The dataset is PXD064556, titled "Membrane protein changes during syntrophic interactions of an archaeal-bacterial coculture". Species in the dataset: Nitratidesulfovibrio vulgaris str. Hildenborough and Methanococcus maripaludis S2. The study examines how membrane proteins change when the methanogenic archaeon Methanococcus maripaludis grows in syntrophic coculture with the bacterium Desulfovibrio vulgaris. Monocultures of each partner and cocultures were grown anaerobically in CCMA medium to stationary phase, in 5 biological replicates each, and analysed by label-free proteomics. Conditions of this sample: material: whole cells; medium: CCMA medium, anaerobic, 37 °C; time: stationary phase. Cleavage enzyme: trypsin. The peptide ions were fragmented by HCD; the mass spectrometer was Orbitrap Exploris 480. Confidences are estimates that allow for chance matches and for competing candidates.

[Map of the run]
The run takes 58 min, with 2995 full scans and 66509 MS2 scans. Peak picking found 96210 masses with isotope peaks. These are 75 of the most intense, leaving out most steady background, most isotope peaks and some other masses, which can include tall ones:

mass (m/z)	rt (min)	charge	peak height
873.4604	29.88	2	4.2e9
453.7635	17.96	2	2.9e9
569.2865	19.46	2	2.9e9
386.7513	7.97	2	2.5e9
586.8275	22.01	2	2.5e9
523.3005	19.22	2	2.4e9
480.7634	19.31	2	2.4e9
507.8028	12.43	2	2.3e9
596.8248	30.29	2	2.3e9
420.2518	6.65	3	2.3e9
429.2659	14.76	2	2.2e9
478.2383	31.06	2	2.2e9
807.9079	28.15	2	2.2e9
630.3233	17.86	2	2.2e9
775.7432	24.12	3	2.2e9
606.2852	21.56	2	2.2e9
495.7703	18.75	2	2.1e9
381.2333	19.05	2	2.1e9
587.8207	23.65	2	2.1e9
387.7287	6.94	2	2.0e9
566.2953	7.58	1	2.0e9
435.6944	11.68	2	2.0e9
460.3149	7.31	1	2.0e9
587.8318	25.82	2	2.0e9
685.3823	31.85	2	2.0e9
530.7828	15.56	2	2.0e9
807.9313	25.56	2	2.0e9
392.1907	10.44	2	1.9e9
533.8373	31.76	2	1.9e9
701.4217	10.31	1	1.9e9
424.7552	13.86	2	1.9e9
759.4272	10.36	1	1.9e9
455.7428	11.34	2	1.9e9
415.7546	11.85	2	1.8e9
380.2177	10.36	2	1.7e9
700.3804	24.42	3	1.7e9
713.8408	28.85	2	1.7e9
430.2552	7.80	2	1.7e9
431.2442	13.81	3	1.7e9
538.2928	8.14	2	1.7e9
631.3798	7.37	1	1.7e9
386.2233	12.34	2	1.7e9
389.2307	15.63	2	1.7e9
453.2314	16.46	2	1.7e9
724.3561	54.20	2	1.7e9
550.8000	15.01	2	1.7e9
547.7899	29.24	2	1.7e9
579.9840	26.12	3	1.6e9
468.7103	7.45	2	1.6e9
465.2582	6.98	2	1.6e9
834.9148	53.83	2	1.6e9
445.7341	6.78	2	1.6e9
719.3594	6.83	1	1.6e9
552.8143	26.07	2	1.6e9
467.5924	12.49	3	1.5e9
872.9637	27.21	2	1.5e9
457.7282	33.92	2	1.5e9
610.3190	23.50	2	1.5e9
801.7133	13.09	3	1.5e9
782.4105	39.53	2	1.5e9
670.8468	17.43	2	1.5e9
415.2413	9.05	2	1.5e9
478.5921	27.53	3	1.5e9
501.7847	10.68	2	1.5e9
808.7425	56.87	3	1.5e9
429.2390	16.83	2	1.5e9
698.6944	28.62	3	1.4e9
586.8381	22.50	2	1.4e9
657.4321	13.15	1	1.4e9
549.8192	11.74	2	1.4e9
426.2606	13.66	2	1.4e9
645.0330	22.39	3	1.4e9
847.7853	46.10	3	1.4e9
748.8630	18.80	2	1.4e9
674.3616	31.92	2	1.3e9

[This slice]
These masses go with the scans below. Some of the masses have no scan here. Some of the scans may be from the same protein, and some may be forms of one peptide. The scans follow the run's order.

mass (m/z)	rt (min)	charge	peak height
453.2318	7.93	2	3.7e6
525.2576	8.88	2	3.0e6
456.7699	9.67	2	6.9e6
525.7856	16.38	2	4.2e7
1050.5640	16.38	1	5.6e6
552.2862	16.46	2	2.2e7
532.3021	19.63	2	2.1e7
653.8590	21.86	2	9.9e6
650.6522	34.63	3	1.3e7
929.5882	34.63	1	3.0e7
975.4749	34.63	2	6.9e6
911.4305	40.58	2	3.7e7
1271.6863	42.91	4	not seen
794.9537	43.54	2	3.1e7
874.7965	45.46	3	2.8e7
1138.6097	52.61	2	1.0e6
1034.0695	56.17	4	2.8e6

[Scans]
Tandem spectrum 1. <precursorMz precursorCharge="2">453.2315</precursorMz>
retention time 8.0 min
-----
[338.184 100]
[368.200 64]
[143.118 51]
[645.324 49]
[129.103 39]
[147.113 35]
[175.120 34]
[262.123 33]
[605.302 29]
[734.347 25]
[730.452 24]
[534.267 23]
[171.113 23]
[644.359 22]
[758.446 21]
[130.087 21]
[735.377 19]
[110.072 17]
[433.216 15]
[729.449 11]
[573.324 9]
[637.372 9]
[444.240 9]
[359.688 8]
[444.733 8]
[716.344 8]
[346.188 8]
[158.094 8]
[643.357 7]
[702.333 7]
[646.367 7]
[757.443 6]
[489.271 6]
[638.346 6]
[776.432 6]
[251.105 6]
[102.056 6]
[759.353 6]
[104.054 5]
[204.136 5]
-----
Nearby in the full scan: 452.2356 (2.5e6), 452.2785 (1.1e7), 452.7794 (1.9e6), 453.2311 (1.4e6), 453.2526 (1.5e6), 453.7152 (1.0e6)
Best candidate: GLEATSGNR isolated at M+1
Probability correct: 90%
Peaks accounted for: immonium E 102.056; a2 143.118; y1-NH3 158.094; b2 171.113; y1 175.120; y3 346.188; y4 433.216; y5 534.267; y6 605.302; y7 734.347

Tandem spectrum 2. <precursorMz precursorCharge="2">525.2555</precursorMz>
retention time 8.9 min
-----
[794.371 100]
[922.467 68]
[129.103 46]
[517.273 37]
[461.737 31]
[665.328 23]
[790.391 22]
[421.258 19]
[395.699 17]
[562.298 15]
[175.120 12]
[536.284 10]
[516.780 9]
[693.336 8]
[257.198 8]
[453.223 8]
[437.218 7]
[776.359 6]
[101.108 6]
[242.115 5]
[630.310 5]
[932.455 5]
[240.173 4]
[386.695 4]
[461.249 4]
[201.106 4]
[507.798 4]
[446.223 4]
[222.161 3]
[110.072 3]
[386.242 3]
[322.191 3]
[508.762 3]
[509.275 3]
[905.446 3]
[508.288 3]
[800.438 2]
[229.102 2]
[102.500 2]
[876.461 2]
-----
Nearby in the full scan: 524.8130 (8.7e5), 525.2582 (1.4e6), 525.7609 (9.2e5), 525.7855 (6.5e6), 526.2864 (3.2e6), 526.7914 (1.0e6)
Best candidate: GTTPMTTQGR
Probability correct: 90%
Peaks accounted for: y1 175.120; b3-H2O 242.115; y7-H2O^2 386.695; y7^2 395.699; y8-H2O^2 437.218; y8^2 446.223; y4 461.249; y5 562.298; y6 693.336; y7 790.391

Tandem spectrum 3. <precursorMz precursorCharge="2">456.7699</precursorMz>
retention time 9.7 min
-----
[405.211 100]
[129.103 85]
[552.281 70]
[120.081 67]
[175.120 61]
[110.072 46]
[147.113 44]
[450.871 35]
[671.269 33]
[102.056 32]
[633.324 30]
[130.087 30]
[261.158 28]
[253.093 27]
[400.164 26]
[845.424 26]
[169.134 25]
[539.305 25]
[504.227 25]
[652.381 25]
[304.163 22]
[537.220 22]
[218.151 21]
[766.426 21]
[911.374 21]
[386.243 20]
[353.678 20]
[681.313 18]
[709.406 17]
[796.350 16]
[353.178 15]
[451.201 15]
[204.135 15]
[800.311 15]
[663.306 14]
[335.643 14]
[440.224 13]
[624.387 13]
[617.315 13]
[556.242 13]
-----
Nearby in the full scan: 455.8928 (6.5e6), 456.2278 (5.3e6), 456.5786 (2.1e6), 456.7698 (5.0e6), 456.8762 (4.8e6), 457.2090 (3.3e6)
Best candidate: RPDAVLGGK
Probability correct: 99%
Peaks accounted for: y1-H2O 129.103; y1-NH3 130.087; y1 147.113; y2 204.135; y3 261.158; b4 440.224; a6 624.387; b6 652.381; b7 709.406; b8 766.426
Probably mixed in: QSNKDDEFTER, charge 3, m/z 456.88; its peaks: y1 175.120; y2 304.163; y3 405.211; y4 552.281; y6 796.350; y7 911.374

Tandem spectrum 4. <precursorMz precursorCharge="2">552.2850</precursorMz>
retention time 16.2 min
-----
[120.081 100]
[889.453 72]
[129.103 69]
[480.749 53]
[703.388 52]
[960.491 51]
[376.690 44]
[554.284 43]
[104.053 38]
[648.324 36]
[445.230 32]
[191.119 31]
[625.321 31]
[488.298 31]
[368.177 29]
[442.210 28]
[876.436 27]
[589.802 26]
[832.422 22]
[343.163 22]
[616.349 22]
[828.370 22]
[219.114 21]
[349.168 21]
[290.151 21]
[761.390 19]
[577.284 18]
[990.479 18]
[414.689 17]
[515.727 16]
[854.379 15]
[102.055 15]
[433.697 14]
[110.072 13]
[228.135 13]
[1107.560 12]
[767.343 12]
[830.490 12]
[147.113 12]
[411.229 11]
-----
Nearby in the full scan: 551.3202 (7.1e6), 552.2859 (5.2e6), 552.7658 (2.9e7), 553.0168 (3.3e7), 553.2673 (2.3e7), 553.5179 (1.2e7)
Best candidate: LNDLASVDEK
Probability correct: 90%
Peaks accounted for: immonium E 102.055; y1-H2O 129.103; y1 147.113; b2 228.135; b3 343.163; y5 577.284; y6 648.324; y8 876.436; y9 990.479
Probably mixed in: SKTHENMMAAFAGESQANRK, charge 4, m/z 552.77; its peaks: y4 488.298; y6 703.388; b7 828.370; y8 889.453; y9 960.491; y10 1107.560

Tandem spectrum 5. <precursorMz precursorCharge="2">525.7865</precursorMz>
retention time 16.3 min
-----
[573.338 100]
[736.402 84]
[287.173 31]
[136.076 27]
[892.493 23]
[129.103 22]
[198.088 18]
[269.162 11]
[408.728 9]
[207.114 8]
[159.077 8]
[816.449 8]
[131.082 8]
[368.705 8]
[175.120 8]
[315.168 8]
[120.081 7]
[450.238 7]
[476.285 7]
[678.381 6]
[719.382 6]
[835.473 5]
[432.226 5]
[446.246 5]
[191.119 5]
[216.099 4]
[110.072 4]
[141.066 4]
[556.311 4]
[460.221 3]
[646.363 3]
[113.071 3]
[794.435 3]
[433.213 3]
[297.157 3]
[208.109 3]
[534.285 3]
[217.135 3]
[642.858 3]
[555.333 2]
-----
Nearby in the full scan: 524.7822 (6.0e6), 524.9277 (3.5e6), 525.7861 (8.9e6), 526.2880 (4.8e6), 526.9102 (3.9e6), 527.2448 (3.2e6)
Best candidate: GTGVYPSTIR
Probability correct: 99%
Peaks accounted for: a2 131.082; immonium Y 136.076; b2-H2O 141.066; b2 159.077; y1 175.120; b3-H2O 198.088; b3 216.099; y5^2 287.173; b4-H2O 297.157; b4 315.168; y6^2 368.705; b5-H2O 460.221; y4 476.285; y5-H2O 555.333; y5-NH3 556.311; y5 573.338; y6-NH3 719.382; y6 736.402; y7 835.473; y8 892.493

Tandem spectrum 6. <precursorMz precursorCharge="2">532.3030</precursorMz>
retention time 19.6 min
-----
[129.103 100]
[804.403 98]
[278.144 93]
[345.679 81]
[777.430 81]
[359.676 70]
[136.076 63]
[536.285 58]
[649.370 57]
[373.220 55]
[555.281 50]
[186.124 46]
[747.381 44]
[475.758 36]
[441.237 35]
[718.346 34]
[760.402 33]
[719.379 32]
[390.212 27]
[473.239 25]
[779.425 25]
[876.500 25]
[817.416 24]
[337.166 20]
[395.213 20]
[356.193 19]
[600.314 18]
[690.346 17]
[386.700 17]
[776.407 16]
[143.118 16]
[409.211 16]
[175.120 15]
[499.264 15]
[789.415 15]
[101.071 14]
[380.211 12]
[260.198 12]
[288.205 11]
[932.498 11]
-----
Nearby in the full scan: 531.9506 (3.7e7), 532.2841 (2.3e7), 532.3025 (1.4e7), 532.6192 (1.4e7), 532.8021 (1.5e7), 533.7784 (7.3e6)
Best candidate: GLRGDTFGKI
Probability correct: 99%
Peaks accounted for: a2 143.118; y2 260.198; b5 499.264; b6 600.314; y7-H2O 719.379; b7 747.381; a8 776.407; b8 804.403; b9 932.498
Probably mixed in: RFHNYVQLYPTR, charge 3, m/z 531.95; its peaks: y1 175.120; y3 373.220; b3 441.237; y4 536.285; b4 555.281; y5 649.370; b5 718.346; y6 777.430; b6 817.416; y7 876.500

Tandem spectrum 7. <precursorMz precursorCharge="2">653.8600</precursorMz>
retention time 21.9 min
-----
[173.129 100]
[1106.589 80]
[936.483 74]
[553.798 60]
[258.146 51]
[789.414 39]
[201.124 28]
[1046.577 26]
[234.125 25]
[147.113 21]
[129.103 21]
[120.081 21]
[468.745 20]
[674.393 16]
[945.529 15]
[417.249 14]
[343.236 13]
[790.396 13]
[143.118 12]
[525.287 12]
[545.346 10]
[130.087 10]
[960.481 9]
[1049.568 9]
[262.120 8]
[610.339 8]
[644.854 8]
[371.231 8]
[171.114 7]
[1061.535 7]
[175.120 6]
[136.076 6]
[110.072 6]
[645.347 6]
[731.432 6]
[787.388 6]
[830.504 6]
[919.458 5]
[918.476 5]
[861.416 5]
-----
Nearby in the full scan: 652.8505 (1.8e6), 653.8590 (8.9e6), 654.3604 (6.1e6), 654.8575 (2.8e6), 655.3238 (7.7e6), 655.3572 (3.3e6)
Best candidate: SIGLFDEKGNVK
Probability correct: 99%
Peaks accounted for: immonium F 120.081; y1-H2O 129.103; y1-NH3 130.087; int IG-CO 143.118; y1 147.113; int IG 171.114; a2 173.129; b2 201.124; b3 258.146; a4 343.236; b4 371.231; y4 417.249; y8^2 468.745; y9^2 525.287; y5 545.346; y10^2 553.798; y11^2 610.339; parent-H2O^2 644.854; parent-NH3^2 645.347; y6 674.393; y7 789.414; y8-H2O 918.476; y8-NH3 919.458; y8 936.483; y9 1049.568; b10 1061.535; y10 1106.589

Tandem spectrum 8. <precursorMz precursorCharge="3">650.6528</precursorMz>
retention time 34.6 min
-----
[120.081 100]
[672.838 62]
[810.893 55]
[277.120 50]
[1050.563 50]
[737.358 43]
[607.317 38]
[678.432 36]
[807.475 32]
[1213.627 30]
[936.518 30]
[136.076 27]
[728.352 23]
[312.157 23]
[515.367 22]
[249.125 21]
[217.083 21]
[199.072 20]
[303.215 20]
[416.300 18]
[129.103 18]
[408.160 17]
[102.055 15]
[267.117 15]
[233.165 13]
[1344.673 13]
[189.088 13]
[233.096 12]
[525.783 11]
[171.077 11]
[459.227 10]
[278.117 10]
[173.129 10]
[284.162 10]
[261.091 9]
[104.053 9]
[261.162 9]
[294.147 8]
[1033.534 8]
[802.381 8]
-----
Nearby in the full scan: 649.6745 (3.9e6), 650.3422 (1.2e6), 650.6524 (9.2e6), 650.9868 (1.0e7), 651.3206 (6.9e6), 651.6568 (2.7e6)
Best candidate: ESIFEMYNEEYVIRK
Probability correct: 50%
Other possibilities: ESIFEMYNEEYVLRK, probability 50%
Peaks accounted for (top candidate): a1 102.055; immonium M 104.053; immonium F 120.081; y1-H2O 129.103; immonium Y 136.076; a2 189.088; b2-H2O 199.072; b2 217.083; int EM-CO 233.096; int IF-CO 233.165; int FE-CO 249.125; int EM 261.091; int IF 261.162; int FE 277.120; int YN 278.117; y2 303.215; b3-H2O 312.157; int FEM 408.160; y3 416.300; b4-H2O 459.227; y4 515.367; y8^2 525.783; y9^2 607.317; y10^2 672.838; y5 678.432; y11-H2O^2 728.352; y11^2 737.358; y12-NH3^2 802.381; y6 807.475; y12^2 810.893; y7 936.518; y8-NH3 1033.534; y8 1050.563; y9 1213.627; y10 1344.673

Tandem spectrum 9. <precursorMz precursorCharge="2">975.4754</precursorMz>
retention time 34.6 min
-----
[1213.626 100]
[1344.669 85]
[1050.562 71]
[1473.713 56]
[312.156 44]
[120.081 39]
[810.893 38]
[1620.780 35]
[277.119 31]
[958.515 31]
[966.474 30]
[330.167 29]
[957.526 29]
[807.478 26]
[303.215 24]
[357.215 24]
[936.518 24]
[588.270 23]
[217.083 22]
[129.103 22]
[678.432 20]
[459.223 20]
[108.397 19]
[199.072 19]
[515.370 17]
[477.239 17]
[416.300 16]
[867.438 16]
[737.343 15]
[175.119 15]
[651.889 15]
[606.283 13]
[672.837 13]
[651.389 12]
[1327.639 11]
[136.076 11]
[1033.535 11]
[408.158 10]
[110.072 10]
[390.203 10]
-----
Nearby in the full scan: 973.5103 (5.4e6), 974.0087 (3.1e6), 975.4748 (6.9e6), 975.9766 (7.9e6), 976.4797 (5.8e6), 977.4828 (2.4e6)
Best candidate: ESIFEMYNEEYVIRK
Probability correct: 50%
Other possibilities: ESIFEMYNEEYVLRK, probability 50%
Peaks accounted for (top candidate): immonium F 120.081; y1-H2O 129.103; immonium Y 136.076; b2-H2O 199.072; b2 217.083; int FE 277.119; y2 303.215; b3-H2O 312.156; b3 330.167; int IFE 390.203; int FEM 408.158; y3 416.300; b4-H2O 459.223; b4 477.239; y4 515.370; b5-H2O 588.270; b5 606.283; y10^2 672.837; y5 678.432; y6 807.478; y12^2 810.893; y13^2 867.438; y7 936.518; parent-H2O^2 966.474; y8-NH3 1033.535; y8 1050.562; y9 1213.626; y10-NH3 1327.639; y10 1344.669; y11 1473.713; y12 1620.780

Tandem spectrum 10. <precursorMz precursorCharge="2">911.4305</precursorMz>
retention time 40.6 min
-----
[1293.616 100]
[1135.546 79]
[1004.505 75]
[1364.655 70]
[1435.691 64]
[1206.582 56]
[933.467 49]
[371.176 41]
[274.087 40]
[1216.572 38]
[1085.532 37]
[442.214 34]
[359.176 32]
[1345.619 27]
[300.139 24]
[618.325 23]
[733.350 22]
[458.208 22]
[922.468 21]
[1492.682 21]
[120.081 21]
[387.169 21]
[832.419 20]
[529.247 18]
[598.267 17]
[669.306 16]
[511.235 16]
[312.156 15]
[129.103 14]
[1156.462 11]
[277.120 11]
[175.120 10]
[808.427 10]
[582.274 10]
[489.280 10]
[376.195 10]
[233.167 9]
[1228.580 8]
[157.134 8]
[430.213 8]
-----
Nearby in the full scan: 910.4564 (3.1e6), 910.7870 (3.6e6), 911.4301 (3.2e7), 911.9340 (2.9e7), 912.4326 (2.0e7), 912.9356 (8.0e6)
Best candidate: ESIFEMYNEEYVIR
Probability correct: 50%
Other possibilities: ESIFEMYNEEYVLR, probability 50%
Peaks accounted for (top candidate): immonium F 120.081; y1 175.120; b3-H2O 312.156; y6 808.427; y7 922.468; y8 1085.532; y9 1216.572; y10 1345.619; y11 1492.682

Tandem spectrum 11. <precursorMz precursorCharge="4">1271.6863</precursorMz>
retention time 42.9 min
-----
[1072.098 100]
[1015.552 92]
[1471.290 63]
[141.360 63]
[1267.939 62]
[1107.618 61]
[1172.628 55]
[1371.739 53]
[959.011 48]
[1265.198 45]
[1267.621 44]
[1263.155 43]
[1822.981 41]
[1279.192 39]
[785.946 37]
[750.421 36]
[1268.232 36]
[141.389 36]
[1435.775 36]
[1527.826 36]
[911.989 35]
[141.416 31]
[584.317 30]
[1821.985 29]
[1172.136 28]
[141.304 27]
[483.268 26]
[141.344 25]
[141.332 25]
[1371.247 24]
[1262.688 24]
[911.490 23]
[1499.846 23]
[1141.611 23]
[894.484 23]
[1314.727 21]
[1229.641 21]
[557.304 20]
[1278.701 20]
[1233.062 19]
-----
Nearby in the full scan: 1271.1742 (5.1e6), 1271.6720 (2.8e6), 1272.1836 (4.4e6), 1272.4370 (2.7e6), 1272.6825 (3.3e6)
Best candidate: no peptide assigned

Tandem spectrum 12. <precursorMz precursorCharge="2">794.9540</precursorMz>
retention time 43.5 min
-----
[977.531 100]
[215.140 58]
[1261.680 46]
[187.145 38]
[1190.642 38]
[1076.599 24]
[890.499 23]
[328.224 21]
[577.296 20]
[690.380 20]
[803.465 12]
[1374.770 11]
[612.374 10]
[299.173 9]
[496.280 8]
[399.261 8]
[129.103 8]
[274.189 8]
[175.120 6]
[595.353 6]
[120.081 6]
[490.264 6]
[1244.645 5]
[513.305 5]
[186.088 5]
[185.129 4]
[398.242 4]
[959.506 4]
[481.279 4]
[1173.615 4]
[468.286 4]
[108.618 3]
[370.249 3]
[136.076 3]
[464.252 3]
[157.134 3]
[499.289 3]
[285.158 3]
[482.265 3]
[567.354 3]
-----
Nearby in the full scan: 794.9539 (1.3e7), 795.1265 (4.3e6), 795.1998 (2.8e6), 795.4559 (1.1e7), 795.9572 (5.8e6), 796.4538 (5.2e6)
Best candidate: TLIANVSSLLSSEVR
Probability correct: 99%
Peaks accounted for: int IA-CO 157.134; y1 175.120; int IA 185.129; int AN 186.088; a2 187.145; b2 215.140; y2 274.189; int ANV 285.158; int IAN 299.173; b3 328.224; int IANV 398.242; b4 399.261; y4 490.264; b5-NH3 496.280; b5 513.305; y5 577.296; b6-NH3 595.353; b6 612.374; y6 690.380; y7 803.465; y8 890.499; y9 977.531; y10 1076.599; y11-NH3 1173.615; y11 1190.642; y12-NH3 1244.645; y12 1261.680; y13 1374.770

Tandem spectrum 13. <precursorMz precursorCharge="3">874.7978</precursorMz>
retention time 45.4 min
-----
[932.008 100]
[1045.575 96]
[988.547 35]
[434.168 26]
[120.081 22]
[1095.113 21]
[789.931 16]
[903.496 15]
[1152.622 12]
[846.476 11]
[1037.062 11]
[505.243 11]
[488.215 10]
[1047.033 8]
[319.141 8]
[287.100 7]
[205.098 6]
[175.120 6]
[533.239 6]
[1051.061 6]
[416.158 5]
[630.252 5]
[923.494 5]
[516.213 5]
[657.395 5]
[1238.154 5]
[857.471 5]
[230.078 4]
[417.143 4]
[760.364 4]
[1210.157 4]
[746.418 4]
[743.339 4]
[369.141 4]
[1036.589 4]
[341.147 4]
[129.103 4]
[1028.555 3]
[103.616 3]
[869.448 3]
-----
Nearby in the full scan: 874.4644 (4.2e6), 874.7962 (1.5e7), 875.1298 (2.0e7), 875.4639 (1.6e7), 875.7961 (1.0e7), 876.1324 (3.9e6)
Best candidate: FGNDVNLGNISFEEVISLETLRR
Probability correct: 99%
Peaks accounted for: immonium F 120.081; y1 175.120; b2 205.098; int ND 230.078; int GND 287.100; b3 319.141; b4-H2O 416.158; b4-NH3 417.143; b4 434.168; a5 505.243; b5-NH3 516.213; b5 533.239; b6-NH3 630.252; b7-NH3 743.339; y12^2 746.418; b7 760.364; y13^2 789.931; y14^2 846.476; y15^2 903.496; y16-NH3^2 923.494; y16^2 932.008; y17^2 988.547; y18-NH3^2 1037.062; y18^2 1045.575; y19^2 1095.113; y20^2 1152.622; y22^2 1238.154

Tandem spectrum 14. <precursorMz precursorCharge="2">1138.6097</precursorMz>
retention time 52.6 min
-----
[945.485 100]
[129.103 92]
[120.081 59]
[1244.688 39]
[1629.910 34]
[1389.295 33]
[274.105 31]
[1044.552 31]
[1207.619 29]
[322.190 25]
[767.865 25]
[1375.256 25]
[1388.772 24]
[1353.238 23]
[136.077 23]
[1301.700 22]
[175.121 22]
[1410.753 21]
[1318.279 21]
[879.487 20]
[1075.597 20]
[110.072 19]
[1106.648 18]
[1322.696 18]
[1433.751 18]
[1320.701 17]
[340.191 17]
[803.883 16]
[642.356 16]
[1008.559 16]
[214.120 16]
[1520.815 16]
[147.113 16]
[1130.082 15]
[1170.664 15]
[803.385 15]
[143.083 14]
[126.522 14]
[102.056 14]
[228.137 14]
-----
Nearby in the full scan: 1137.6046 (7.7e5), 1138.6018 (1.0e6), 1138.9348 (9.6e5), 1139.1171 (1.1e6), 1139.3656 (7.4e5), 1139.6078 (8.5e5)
Best candidate: unidentified

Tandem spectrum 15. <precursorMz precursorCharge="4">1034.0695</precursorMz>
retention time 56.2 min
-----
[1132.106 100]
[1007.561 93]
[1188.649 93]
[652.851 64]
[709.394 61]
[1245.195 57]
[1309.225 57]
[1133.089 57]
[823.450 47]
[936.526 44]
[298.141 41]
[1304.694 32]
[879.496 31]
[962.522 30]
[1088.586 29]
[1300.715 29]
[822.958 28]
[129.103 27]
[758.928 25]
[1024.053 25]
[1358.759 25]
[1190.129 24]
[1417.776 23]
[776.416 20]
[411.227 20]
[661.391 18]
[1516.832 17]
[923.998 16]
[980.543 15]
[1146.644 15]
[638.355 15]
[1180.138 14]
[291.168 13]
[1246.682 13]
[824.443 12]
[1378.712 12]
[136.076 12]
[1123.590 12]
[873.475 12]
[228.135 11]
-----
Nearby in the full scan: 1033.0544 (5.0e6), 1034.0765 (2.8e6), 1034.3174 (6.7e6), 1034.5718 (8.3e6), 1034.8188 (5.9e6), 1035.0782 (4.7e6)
Best candidate: KPYLYSAIAPAELVQLISESITEKLNDLASVDEKISGK
Probability correct: 99%
Peaks accounted for: y1-H2O 129.103; immonium Y 136.076; int VQ 228.135; y3 291.168; int PAE 298.141; int PAEL 411.227; int PAELVQ 638.355; b12^2 652.851; y6 661.391; b13^2 709.394; b14^2 758.928; y7 776.416; b15^2 822.958; b7 823.450; y16^2 873.475; b16^2 879.496; y17^2 923.998; b8 936.526; y9 962.522; y18^2 980.543; b9 1007.561; y19^2 1024.053; y20^2 1088.586; y21-NH3^2 1123.590; y21^2 1132.106; y11 1146.644; y22-NH3^2 1180.138; y22^2 1188.649; y23^2 1245.195; y24-NH3^2 1300.715; b12 1304.694; y24^2 1309.225; y25^2 1358.759; b13 1417.776; b14 1516.832

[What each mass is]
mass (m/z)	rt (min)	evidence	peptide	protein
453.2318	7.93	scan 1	GLEATSGNR isolated at M+1	Transcriptional regulatory protein (Q72D66)
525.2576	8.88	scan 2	GTTPMTTQGR	Penicillin-binding protein (Q72DZ3)
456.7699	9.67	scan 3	RPDAVLGGK	Penicillin-binding protein (Q72DZ3)
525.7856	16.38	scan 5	GTGVYPSTIR	Conserved hypothetical archaeal protein (Q6LZJ8)
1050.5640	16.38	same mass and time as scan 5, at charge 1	GTGVYPSTIR	Conserved hypothetical archaeal protein (Q6LZJ8)
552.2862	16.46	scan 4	LNDLASVDEK	Conserved hypothetical archaeal protein (Q6LZJ8)
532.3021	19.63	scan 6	GLRGDTFGKI	comA
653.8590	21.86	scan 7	SIGLFDEKGNVK	comA
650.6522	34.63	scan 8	ESIFEMYNEEYVIRK (I or L uncertain)	Conserved hypothetical archaeal protein (Q6LZJ8)
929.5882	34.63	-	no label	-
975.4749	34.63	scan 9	ESIFEMYNEEYVIRK (I or L uncertain)	Conserved hypothetical archaeal protein (Q6LZJ8)
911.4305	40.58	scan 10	ESIFEMYNEEYVIR (I or L uncertain)	Conserved hypothetical archaeal protein (Q6LZJ8)
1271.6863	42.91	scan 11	no label	-
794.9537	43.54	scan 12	TLIANVSSLLSSEVR	Conserved hypothetical archaeal protein (Q6LZJ8)
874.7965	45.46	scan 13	FGNDVNLGNISFEEVISLETLRR	comA
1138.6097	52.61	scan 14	no label	-
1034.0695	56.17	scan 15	KPYLYSAIAPAELVQLISESITEKLNDLASVDEKISGK	Conserved hypothetical archaeal protein (Q6LZJ8)

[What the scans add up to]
- Scans 2 and 3: 2 peptides of Penicillin-binding protein (DVU_0786, Q72DZ3, Nitratidesulfovibrio vulgaris). These scans cover residues 481-490 and 513-521 of its 595 residues.
- Scans 4, 5, 8, 9, 10, 12 and 15: 6 peptides of Conserved hypothetical archaeal protein (MMP0629, Q6LZJ8, Methanococcus maripaludis). These scans cover residues 11-25, 46-70 and 80-117 of its 132 residues.
- Scans 6, 7 and 13: 3 peptides of Phosphosulfolactate synthase (comA, A0A7J9S2A1, Methanococcus maripaludis). These scans cover residues 175-186 and 219-251 of its 251 residues.